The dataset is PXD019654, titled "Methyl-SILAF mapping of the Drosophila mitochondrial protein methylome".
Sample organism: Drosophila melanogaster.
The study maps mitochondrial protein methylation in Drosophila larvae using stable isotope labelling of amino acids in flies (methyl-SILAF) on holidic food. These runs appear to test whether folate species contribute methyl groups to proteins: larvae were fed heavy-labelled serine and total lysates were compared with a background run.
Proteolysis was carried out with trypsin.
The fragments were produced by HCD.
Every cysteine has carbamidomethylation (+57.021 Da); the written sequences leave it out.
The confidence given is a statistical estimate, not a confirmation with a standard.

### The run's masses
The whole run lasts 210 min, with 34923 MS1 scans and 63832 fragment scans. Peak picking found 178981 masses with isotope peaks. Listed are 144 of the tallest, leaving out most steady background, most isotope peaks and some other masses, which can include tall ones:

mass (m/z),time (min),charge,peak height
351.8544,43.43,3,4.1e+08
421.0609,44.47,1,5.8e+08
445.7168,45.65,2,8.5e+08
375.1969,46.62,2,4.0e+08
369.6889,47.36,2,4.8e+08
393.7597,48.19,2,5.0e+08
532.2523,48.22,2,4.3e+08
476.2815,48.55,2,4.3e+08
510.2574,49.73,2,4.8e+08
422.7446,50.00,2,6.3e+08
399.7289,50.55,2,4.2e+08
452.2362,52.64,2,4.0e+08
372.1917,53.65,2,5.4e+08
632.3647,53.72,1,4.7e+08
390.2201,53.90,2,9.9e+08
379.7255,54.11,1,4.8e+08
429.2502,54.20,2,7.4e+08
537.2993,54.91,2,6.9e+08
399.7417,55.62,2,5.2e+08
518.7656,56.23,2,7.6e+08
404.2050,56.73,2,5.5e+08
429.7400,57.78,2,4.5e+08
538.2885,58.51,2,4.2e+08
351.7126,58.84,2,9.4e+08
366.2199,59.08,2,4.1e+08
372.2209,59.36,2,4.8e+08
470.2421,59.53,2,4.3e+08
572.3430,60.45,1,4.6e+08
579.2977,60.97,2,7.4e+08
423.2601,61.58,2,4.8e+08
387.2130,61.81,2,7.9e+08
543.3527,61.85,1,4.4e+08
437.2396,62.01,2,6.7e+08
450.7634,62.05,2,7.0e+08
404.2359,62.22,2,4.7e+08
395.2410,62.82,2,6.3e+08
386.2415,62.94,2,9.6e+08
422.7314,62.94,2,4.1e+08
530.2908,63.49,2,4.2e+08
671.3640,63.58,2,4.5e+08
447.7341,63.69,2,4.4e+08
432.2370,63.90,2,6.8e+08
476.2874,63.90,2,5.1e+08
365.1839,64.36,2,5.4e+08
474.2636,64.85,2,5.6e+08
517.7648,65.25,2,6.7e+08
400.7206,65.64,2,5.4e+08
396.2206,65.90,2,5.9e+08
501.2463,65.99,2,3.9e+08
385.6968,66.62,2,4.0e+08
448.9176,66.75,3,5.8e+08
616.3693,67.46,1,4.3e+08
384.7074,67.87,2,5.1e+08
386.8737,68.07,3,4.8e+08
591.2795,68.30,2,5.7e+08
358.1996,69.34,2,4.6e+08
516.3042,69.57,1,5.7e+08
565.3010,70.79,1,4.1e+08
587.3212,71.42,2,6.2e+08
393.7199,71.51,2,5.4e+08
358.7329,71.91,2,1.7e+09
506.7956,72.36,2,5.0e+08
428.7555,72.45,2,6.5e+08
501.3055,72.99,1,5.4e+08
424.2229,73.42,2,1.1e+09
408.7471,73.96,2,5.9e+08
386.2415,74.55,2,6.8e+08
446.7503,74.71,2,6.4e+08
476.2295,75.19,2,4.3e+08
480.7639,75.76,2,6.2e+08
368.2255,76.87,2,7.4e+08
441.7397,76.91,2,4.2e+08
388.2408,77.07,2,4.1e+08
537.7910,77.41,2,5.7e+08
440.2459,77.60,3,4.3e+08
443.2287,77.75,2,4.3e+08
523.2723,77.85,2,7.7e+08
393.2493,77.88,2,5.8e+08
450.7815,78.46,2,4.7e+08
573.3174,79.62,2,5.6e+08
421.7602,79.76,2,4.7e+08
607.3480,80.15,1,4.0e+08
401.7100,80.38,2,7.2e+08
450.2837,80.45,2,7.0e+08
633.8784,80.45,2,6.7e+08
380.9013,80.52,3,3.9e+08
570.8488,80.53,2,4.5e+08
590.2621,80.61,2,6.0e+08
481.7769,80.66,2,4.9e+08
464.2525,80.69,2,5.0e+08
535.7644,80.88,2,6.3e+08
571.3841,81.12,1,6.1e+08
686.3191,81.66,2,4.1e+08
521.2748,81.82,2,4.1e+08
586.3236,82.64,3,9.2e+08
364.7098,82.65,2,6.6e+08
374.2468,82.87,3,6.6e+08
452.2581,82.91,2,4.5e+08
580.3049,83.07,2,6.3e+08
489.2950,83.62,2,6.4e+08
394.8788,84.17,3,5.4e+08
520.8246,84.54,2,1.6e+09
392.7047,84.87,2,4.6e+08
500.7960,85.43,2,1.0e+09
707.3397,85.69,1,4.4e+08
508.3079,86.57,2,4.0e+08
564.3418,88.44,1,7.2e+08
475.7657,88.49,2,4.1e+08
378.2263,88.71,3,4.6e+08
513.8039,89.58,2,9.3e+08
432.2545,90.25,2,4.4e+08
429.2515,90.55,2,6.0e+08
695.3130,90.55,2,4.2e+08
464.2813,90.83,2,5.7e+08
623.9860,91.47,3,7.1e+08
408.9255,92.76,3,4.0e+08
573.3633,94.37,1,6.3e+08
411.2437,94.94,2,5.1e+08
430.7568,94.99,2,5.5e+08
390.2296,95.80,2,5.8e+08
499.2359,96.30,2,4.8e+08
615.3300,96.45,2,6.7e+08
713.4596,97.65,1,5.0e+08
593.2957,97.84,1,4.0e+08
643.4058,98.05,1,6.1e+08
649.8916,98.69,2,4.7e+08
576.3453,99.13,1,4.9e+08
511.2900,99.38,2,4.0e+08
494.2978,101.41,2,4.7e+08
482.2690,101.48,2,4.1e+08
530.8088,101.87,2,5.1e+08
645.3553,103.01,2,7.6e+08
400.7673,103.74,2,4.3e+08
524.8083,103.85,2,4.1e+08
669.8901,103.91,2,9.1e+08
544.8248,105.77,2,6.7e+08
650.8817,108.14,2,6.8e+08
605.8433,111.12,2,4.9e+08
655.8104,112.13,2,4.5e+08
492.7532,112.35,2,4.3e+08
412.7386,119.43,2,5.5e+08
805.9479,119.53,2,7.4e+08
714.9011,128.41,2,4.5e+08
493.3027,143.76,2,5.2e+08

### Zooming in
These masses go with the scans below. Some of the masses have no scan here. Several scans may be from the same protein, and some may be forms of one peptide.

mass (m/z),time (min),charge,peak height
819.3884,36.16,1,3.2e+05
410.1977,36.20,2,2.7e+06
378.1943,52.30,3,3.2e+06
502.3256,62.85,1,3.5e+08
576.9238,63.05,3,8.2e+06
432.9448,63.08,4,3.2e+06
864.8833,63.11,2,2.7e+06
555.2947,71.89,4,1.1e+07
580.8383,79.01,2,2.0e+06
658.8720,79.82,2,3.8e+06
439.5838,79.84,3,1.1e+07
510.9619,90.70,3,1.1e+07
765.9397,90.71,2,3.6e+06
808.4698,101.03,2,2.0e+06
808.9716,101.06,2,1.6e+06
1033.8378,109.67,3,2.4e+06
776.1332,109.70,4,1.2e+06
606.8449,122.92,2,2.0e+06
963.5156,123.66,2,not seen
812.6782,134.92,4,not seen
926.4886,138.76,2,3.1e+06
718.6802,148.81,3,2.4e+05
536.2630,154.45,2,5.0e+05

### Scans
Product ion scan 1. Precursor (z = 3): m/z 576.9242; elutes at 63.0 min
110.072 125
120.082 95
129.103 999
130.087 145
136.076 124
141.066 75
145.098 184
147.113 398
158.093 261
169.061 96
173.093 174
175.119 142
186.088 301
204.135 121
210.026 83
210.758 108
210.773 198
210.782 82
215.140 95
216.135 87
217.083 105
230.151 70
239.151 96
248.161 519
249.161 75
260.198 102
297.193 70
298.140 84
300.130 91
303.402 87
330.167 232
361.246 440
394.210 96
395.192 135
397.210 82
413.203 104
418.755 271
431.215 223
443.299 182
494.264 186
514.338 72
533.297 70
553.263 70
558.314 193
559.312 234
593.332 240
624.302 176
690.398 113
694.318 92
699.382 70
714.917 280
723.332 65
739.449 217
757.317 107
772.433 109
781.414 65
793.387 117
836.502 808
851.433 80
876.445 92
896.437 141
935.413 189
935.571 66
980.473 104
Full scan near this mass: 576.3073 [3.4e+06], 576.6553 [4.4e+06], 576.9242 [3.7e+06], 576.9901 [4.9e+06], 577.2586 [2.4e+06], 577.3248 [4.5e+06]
Fragment ions: immonium H 110.07; immonium F 120.08; y_1-H2O 129.10; y_1-NH3 130.09; immonium Y 136.08; y_1 147.11; y_2 204.14; b_2 216.14; y_7 723.33; y_13++ 757.32; y_9 935.41
Top hit: SKYYDHPDGEDAFGK 90%
Protein: NADH dehydrogenase [ubiquinone] 1 alpha subcomplex subunit 11 (ND-B14.7, Q7JYH3)

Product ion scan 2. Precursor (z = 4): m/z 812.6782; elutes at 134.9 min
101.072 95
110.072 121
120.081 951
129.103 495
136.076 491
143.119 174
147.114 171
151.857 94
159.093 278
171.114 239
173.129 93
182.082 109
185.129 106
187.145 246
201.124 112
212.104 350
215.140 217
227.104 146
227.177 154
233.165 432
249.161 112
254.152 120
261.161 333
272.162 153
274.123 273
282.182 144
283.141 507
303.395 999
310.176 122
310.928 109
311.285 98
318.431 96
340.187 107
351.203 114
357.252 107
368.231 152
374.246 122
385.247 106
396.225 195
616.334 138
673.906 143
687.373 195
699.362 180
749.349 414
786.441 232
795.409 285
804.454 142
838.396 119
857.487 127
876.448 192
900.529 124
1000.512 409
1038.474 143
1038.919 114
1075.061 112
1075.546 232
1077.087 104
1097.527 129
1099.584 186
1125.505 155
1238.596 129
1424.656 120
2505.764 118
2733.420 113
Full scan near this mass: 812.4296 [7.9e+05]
Fragment ions: immonium F 120.08; y_1-H2O 129.10; immonium Y 136.08; y_1 147.11; a_2 233.17; int(GVP) 254.15; b_2 261.16; int(PNA) 283.14; y_2 310.18; b_3 374.25; int(PNAI) 396.23; b_15++ 804.45; y_15++ 876.45; b_9 1000.51; b_10 1099.58; b_25-NH3 2733.42
Top hit: FILKPDDNGVPNAILTLDNVTLDDRGEYK selected as M+2 90%
Protein: Basigin, isoform G (Bsg, Q7KTJ7)

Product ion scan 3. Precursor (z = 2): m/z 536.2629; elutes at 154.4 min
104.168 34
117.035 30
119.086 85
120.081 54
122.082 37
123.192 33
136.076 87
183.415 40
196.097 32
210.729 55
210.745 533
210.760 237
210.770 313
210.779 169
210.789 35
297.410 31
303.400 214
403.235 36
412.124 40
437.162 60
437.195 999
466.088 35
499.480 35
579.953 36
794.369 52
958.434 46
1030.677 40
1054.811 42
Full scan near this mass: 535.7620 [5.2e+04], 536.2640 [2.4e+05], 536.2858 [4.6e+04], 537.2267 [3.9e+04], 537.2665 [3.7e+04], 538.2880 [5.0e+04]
Fragment ions: -
Top hit: no confident match

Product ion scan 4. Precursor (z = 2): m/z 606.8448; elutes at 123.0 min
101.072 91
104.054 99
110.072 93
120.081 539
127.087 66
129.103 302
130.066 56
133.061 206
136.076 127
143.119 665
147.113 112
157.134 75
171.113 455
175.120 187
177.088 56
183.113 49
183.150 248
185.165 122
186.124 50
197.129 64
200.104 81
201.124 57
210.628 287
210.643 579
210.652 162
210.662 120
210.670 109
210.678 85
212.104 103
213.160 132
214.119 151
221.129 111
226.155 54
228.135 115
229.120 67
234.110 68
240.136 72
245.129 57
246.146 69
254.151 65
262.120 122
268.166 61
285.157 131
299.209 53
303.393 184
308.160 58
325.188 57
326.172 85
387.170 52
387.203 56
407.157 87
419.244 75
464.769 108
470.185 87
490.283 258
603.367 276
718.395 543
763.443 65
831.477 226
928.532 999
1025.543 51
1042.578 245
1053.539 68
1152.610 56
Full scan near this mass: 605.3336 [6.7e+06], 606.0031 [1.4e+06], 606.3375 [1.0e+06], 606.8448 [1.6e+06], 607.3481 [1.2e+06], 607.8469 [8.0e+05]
Fragment ions: immonium M 104.05; a_2 143.12; b_2 171.11; y_1 175.12; int(VN-CO) 186.12; int(ID-CO) 201.12; int(NP) 212.10; int(VN) 214.12; int(ID) 229.12; b_3 285.16; int(NPI) 325.19; int(PID) 326.17; y_3 419.24; y_8++ 464.77; y_4 490.28; y_5 603.37; y_6 718.40; y_7 831.48; y_8 928.53; y_9-NH3 1025.54; y_9 1042.58
Top hit: AVNPIDLAMLR 99%
Protein: NAD(P)H oxidoreductase RTN4IP1, mitochondrial (Rtn4ip1, Q8IPZ3)

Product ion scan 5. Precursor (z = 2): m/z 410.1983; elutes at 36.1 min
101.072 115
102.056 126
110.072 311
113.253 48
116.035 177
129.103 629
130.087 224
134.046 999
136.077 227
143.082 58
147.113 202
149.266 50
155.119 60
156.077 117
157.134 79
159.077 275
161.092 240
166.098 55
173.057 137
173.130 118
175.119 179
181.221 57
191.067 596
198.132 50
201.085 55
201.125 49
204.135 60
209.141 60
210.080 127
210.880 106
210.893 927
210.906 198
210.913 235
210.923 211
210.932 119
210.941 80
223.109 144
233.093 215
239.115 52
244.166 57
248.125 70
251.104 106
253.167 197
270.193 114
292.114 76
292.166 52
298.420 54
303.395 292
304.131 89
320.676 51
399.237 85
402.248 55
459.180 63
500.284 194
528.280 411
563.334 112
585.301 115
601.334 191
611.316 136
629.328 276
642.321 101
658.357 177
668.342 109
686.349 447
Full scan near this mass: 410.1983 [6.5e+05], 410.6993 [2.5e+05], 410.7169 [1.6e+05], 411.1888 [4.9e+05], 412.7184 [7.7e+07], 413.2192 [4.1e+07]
Fragment ions: immonium E 102.06; y_1-H2O 116.04; y_1 134.05; y_2-H2O 173.06; y_2 191.07; b_2-NH3 253.17; b_2 270.19; y_3 292.11; b_3 399.24; a_4 500.28; b_4 528.28; a_5 601.33; b_5-H2O 611.32; b_5 629.33; a_6 658.36; b_6-H2O 668.34; b_6 686.35
Top hit: LREETGD 98%
Protein: NAD(P)H oxidoreductase RTN4IP1, mitochondrial (Rtn4ip1, Q8IPZ3)

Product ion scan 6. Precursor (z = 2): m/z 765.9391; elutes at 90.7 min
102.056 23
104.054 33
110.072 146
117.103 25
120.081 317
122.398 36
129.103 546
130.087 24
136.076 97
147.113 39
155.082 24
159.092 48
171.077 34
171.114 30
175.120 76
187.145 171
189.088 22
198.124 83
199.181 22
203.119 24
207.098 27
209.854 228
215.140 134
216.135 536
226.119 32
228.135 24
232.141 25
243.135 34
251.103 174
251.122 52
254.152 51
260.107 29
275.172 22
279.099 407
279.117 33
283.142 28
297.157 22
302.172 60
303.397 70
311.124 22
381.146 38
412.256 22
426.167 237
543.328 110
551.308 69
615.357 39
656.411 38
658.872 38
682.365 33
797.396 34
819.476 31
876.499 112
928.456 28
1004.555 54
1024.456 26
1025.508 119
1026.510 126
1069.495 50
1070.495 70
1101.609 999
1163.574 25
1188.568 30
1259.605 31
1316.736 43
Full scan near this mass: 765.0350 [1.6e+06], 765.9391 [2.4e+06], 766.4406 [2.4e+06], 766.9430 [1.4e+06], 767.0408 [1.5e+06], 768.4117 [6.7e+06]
Fragment ions: immonium Y 136.08; y_1 175.12; a_2 187.15; b_2 215.14; y_2 232.14; int(PQG) 283.14; b_3 302.17; b_4-H2O 412.26; y_5 543.33; y_10++ 551.31; y_11++ 615.36; y_6 656.41; y_12++ 658.87; y_7 819.48; y_8 876.50; y_9 1004.56; y_10 1101.61; y_12 1316.74
Top hit: TLSKPQGYLPTLGR 99%
Protein: NADH dehydrogenase [ubiquinone] 1 alpha subcomplex subunit 11 (ND-B14.7, Q7JYH3)

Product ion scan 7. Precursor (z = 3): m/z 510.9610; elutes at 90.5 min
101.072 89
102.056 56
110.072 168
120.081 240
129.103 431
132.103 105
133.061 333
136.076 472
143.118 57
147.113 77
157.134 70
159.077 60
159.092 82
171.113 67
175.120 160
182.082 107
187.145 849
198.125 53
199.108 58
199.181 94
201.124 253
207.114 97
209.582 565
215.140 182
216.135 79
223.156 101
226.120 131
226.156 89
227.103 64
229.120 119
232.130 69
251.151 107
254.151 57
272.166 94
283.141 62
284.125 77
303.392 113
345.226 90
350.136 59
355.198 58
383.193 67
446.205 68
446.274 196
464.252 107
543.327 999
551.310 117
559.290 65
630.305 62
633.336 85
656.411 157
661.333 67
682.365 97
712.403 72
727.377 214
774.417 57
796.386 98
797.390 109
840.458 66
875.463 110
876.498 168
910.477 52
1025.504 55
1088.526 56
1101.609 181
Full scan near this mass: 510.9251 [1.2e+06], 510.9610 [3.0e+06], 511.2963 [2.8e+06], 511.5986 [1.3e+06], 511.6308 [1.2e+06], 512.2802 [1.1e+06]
The same neutral mass as scan 6, at another charge and at about the same time. Recurring here: scan 6's b_2, y_1, y_5, y_6, y_8, y_10 and y_10++.
Fragment ions: immonium Q 101.07; immonium Y 136.08; int(LG-CO) 143.12; int(LG) 171.11; y_1 175.12; a_2 187.15; int(PQ-CO) 198.13; int(PT) 199.11; int(LS) 201.12; b_2 215.14; int(SK) 216.14; int(PQ) 226.12; int(KP) 226.16; y_5++ 272.17; int(PQG) 283.14; y_3 345.23; int(PQGY) 446.21; y_4 446.27; y_5 543.33; y_10++ 551.31; int(PQGYL) 559.29; y_6 656.41; b_7 712.40; b_8 875.46; y_8 876.50; y_10 1101.61
Top hit: TLSKPQGYLPTLGR 99%
Protein: NADH dehydrogenase [ubiquinone] 1 alpha subcomplex subunit 11 (ND-B14.7, Q7JYH3)

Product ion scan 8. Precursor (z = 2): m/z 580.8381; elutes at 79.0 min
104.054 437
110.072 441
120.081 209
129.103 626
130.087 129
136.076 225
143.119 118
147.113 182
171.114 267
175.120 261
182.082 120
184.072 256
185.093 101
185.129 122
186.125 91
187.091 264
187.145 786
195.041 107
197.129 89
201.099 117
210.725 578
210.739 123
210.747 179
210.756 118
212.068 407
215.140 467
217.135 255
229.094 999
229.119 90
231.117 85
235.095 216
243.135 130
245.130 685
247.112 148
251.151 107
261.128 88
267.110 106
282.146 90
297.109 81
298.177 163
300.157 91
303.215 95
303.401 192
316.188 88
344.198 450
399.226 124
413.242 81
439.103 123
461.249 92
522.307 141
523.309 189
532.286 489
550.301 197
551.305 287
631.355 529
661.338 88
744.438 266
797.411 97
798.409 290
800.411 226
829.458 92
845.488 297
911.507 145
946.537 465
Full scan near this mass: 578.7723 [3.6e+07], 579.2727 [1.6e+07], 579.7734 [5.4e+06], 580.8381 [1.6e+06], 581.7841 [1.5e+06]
Fragment ions: y_1 175.12; a_2 187.15; b_2-H2O 197.13; b_2 215.14; b_3-H2O 298.18; b_3 316.19; b_4-H2O 399.23; y_4 461.25; y_5 532.29; y_6 631.36; y_7 744.44; y_8 845.49; y_9 946.54
Top hit: TLTTLVATNAR 99%
Protein: NADH dehydrogenase [ubiquinone] 1 alpha subcomplex subunit 11 (ND-B14.7, Q7JYH3)

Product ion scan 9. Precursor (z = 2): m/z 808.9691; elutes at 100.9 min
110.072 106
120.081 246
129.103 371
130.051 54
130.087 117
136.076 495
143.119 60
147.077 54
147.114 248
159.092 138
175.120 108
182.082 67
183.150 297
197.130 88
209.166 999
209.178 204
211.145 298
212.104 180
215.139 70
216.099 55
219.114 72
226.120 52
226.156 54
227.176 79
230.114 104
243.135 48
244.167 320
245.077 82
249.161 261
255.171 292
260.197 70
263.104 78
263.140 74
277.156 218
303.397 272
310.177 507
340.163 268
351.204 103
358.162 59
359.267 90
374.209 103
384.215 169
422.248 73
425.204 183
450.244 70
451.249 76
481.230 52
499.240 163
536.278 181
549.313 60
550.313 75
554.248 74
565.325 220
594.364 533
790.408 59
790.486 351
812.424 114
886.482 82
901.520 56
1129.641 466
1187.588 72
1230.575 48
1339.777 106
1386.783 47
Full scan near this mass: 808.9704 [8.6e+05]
Fragment ions: y_1-H2O 129.10; y_1-NH3 130.09; immonium Y 136.08; y_1 147.11; y_2-H2O 226.16; y_2 244.17; a_2 249.16; b_2 277.16; int(PNQ) 340.16; int(PVPG) 351.20; b_3 374.21; y_11++ 565.33; y_6 594.36; y_8 790.49; y_9-NH3 901.52; y_11 1129.64; y_13 1339.78
Top hit: YLPLPNQPVPGPVPK selected as M+1 99%
Protein: Beta-galactosidase (Ect3, Q9VGE7)

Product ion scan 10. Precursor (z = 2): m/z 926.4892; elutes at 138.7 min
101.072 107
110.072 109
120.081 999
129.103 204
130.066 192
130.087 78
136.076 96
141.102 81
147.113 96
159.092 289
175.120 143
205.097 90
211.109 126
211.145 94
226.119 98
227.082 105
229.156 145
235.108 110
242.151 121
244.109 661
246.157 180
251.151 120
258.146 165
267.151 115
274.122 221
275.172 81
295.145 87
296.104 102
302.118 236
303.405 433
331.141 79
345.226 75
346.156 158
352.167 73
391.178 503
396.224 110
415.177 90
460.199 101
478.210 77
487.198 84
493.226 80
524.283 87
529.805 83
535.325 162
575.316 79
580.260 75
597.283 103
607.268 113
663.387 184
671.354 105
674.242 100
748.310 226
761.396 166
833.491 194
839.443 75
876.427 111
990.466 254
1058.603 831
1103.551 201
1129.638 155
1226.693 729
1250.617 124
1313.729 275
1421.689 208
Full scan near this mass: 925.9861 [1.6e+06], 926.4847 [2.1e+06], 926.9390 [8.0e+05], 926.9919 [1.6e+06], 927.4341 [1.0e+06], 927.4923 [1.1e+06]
Fragment ions: immonium Q 101.07; immonium F 120.08; y_1-H2O 129.10; y_1-NH3 130.09; y_1 147.11; immonium W 159.09; int(GF) 205.10; int(PQ) 226.12; int(FS) 235.11; int(IQ) 242.15; b_2 244.11; y_2-NH3 258.15; int(FF-CO) 267.15; y_2 275.17; int(FF) 295.15; int(GFF) 352.17; b_3 391.18; int(PQGI) 396.22; int(PQGIQ) 524.28; y_9++ 529.81; y_4 535.33; b_5-H2O 607.27; y_5 663.39; int(PQGIQF) 671.35; y_7 833.49; y_9 1058.60; y_10 1129.64; y_11 1226.69; y_12 1313.73
Top hit: WGFFSPAPQGIQFLQK selected as M+1 99%
Protein: NAD(P)H oxidoreductase RTN4IP1, mitochondrial (Rtn4ip1, Q8IPZ3)

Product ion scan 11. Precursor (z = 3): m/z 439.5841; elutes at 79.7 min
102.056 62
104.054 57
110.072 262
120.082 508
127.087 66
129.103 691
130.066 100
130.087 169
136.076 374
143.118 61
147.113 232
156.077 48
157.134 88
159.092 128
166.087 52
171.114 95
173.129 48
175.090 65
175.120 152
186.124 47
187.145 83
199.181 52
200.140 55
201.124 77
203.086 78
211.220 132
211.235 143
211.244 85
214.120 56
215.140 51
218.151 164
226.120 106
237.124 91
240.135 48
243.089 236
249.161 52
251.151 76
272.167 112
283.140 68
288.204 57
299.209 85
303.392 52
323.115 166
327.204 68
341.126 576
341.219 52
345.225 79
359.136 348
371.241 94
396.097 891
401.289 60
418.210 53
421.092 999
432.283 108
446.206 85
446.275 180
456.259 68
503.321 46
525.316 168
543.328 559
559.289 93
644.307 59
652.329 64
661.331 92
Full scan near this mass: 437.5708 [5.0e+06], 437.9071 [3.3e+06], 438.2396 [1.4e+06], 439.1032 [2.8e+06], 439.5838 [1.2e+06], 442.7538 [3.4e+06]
Against scan 7, the neutral mass is about 214.13 Da lighter. Recurring here: scan 7's y_1, y_3, y_4, y_5 and y_5++. Moved by the same mass: scan 7's b_8 to 661.33 (b_6 here).
Fragment ions: immonium Y 136.08; y_1 175.12; y_5++ 272.17; y_3 345.23; y_4 446.28; y_5-H2O 525.32; y_5 543.33; b_6-NH3 644.31; b_6 661.33
Top hit: SKPQGYLPTLGR 90%
Protein: NADH dehydrogenase [ubiquinone] 1 alpha subcomplex subunit 11 (ND-B14.7, Q7JYH3)

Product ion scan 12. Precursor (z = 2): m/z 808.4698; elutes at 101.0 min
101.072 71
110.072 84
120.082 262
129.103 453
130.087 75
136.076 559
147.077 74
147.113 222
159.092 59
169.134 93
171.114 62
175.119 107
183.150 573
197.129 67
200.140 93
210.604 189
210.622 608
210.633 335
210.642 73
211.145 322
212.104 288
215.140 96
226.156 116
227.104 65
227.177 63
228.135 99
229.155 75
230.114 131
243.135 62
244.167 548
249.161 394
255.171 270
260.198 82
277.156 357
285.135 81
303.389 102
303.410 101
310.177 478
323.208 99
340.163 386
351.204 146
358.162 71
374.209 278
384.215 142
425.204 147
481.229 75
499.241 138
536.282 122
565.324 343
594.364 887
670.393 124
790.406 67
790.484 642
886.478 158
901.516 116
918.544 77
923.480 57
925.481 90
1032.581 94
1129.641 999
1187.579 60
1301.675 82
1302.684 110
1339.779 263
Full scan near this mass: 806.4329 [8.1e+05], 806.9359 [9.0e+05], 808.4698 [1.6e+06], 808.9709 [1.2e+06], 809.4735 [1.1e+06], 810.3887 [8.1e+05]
Fragment ions: immonium Q 101.07; y_1-H2O 129.10; y_1-NH3 130.09; immonium Y 136.08; y_1 147.11; int(PV-CO) 169.13; int(LP-CO) 183.15; int(PV) 197.13; int(LP) 211.15; int(PN) 212.10; y_2-H2O 226.16; y_2 244.17; a_2 249.16; b_2 277.16; int(PNQ) 340.16; int(PVPG) 351.20; b_3 374.21; int(PNQPV) 536.28; y_11++ 565.32; y_6 594.36; y_13++ 670.39; y_8 790.48; y_9-NH3 901.52; y_9 918.54; y_10 1032.58; y_11 1129.64; y_13 1339.78
Top hit: YLPLPNQPVPGPVPK 99%
Protein: Beta-galactosidase (Ect3, Q9VGE7)

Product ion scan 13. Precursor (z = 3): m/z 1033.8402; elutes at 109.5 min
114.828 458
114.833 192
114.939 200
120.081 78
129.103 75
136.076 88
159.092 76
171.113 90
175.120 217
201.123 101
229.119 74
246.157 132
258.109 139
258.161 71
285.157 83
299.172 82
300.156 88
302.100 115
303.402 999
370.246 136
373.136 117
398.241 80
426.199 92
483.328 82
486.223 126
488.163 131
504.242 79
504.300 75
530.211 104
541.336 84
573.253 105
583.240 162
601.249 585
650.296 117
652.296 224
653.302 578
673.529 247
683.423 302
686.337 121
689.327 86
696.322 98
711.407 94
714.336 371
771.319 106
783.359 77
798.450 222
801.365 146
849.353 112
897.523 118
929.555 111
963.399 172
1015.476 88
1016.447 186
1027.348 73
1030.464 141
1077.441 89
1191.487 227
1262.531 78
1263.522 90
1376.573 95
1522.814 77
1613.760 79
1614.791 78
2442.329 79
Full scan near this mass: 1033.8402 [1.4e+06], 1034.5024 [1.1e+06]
Fragment ions: y_1 175.12; y_2 246.16; b_4 285.16; a_5 370.25; b_5 398.24; y_4 504.24; y_6 689.33; y_7 849.35; y_8 963.40; y_9 1077.44; y_10 1191.49; y_11 1262.53; y_12 1376.57; b_16 1522.81
Top hit: GAVGLLGEPIKDSGIDLSNANNNCNAEEAR selected as M+1 90%
Protein: IP07052p (CG15653, Q4V5K3)

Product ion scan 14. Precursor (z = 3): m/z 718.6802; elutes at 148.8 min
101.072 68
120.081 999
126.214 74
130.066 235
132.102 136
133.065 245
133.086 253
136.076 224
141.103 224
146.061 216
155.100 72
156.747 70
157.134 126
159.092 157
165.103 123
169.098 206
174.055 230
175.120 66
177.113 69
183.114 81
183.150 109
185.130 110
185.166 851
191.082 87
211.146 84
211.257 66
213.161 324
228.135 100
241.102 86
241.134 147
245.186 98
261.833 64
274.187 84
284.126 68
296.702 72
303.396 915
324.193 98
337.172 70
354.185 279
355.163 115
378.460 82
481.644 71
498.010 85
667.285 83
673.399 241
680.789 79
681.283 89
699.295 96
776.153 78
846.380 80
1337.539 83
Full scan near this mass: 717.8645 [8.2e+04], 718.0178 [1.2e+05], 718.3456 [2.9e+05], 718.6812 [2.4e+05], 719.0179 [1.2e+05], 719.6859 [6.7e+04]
Fragment ions: -
Top hit: no peptide assigned

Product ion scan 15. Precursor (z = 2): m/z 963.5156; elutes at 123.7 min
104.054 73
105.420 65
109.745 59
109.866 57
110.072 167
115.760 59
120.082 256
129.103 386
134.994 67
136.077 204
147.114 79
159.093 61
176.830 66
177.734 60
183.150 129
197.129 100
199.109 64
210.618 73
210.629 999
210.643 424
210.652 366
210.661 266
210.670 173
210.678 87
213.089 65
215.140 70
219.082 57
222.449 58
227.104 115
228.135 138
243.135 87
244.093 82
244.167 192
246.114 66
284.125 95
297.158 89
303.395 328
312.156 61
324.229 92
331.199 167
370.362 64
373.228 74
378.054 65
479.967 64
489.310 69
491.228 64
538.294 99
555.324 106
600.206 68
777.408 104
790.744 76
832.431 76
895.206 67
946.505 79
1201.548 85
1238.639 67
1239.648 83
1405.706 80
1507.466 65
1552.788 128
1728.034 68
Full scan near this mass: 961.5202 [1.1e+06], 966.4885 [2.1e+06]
Fragment ions: immonium M 104.05; immonium F 120.08; y_1-H2O 129.10; immonium Y 136.08; y_1 147.11; y_2 244.17; b_3 373.23; y_5-H2O 555.32; y_7 777.41; b_15-H2O++ 832.43; y_14 1552.79
Top hit: KLMPLIDSSYGFSELPK selected as M+1 70%
Protein: NAD(P)H oxidoreductase RTN4IP1, mitochondrial (Rtn4ip1, Q8IPZ3), if the peptide is right

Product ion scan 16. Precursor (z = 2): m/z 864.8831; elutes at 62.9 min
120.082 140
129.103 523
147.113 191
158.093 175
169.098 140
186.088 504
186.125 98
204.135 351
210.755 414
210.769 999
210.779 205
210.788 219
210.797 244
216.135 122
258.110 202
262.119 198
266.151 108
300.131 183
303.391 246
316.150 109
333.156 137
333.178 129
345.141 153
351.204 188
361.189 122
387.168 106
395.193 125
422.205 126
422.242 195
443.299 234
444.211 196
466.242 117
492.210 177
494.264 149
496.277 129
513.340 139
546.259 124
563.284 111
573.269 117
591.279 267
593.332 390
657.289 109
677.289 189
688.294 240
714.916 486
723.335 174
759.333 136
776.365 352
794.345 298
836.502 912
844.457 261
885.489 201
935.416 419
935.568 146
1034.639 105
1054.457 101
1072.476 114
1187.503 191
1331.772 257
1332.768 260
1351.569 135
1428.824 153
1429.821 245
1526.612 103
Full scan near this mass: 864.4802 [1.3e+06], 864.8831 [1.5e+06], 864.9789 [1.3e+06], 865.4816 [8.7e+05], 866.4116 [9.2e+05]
Same neutral mass as scan 1, in a different charge state and at about the same time. Shared peaks include scan 1's b_2, y_1, y_2, y_7 and y_9.
Fragment ions: immonium F 120.08; y_1-H2O 129.10; y_1 147.11; y_2-H2O 186.13; y_2 204.14; b_2 216.14; y_3 351.20; b_3-H2O 361.19; y_4 422.24; b_5 657.29; y_7 723.34; b_6 794.35; y_9 935.42; y_10-H2O 1054.46; y_10 1072.48; y_11 1187.50
Top hit: SKYYDHPDGEDAFGK 99%
Protein: NADH dehydrogenase [ubiquinone] 1 alpha subcomplex subunit 11 (ND-B14.7, Q7JYH3)
Probable co-eluting peptide: NANPPAEVVPPQAPAKK (2+, m/z 864.48): b_2 186.09; b_3 300.13; y_4 443.30; y_8 836.50; y_9 935.57; y_10 1034.64; y_13 1331.77; y_14 1428.82

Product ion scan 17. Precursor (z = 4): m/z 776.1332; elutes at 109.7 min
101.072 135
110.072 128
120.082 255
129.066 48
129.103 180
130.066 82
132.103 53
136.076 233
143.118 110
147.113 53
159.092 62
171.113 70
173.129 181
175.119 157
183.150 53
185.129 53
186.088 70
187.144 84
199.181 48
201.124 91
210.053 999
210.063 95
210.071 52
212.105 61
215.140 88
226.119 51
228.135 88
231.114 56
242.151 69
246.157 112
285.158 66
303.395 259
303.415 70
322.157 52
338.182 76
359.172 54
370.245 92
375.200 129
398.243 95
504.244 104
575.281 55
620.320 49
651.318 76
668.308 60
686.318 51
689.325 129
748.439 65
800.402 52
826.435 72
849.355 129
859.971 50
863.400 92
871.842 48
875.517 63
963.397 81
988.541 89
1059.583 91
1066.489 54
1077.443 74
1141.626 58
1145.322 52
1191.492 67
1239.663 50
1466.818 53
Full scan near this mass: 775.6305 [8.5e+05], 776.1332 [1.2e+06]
Fragment ions: a_2 101.07; b_2 129.07; y_1 175.12; b_3 228.14; y_2 246.16; b_4 285.16; a_5 370.25; y_3 375.20; b_5 398.24; y_4 504.24; y_5 575.28; y_6 689.33; y_7 849.36; y_24+++ 863.40; y_8 963.40; y_9 1077.44; y_10 1191.49
Top hit: GAVGLLGEPIKDSGIDLSNANNNCNAEEAR selected as M+3 98%
Protein: IP07052p (CG15653, Q4V5K3)

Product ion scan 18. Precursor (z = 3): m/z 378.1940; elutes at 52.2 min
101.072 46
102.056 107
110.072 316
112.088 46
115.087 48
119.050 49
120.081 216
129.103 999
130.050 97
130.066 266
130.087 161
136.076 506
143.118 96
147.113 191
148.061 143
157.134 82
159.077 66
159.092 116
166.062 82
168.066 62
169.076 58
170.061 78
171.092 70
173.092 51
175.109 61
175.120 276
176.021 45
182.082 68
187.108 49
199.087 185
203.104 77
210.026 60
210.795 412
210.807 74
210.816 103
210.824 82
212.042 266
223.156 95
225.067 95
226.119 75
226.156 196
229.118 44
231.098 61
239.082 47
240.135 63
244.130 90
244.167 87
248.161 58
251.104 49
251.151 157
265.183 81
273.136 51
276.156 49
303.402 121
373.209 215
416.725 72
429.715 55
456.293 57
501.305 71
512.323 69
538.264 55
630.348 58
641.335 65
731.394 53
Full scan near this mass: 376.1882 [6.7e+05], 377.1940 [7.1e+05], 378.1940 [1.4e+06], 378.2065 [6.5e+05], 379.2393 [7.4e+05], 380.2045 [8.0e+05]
Fragment ions: immonium E 102.06; y_1-H2O 130.05; y_1 148.06; immonium W 159.09; y_3++ 187.11; a_2 273.14; y_2 276.16; y_3 373.21; y_7++ 416.73; y_4 501.31; y_5 630.35; y_6 731.39
Top hit: NWTTEKPKE 99%
Protein: NADH dehydrogenase [ubiquinone] 1 alpha subcomplex subunit 11 (ND-B14.7, Q7JYH3)

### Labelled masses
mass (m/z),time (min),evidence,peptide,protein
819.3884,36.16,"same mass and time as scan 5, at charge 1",LREETGD,Rtn4ip1
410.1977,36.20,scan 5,LREETGD,Rtn4ip1
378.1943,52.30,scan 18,NWTTEKPKE,ND-B14.7
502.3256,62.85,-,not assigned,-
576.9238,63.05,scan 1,SKYYDHPDGEDAFGK,ND-B14.7
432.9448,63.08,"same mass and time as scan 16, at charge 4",SKYYDHPDGEDAFGK,ND-B14.7
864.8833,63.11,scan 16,SKYYDHPDGEDAFGK,ND-B14.7
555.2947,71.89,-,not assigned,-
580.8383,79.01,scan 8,TLTTLVATNAR,ND-B14.7
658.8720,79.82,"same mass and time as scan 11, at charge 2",SKPQGYLPTLGR,ND-B14.7
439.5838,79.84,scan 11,SKPQGYLPTLGR,ND-B14.7
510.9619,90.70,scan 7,TLSKPQGYLPTLGR,ND-B14.7
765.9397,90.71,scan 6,TLSKPQGYLPTLGR,ND-B14.7
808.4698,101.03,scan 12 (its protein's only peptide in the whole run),YLPLPNQPVPGPVPK,Ect3 (rests on one peptide)
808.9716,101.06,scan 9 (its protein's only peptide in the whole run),YLPLPNQPVPGPVPK selected as M+1,Ect3 (rests on one peptide)
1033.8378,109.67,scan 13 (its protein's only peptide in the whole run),GAVGLLGEPIKDSGIDLSNANNNCNAEEAR selected as M+1,IP07052p (Q4V5K3) (rests on one peptide)
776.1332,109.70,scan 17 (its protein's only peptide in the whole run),GAVGLLGEPIKDSGIDLSNANNNCNAEEAR selected as M+3,IP07052p (Q4V5K3) (rests on one peptide)
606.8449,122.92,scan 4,AVNPIDLAMLR,Rtn4ip1
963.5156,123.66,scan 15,KLMPLIDSSYGFSELPK selected as M+1 (uncertain),"Rtn4ip1, if the peptide is right"
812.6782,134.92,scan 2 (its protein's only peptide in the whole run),FILKPDDNGVPNAILTLDNVTLDDRGEYK selected as M+2,Bsg (rests on one peptide)
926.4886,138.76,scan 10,WGFFSPAPQGIQFLQK selected as M+1,Rtn4ip1
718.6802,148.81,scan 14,not assigned,-
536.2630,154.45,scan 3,not assigned,-

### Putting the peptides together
- Scans 1, 6, 7, 8, 11, 16 and 18: 5 peptides of NADH dehydrogenase [ubiquinone] 1 alpha subcomplex subunit 11 (ND-B14.7, Q7JYH3). These scans cover residues 6-20, 42-55, 71-81 and 162-170 of its 170 residues.
- Scans 4, 5 and 10: 3 peptides of NAD(P)H oxidoreductase RTN4IP1, mitochondrial (Rtn4ip1, Q8IPZ3). These scans cover residues 91-101, 352-367 and 407-413 of its 413 residues. Scan 15 may belong here too.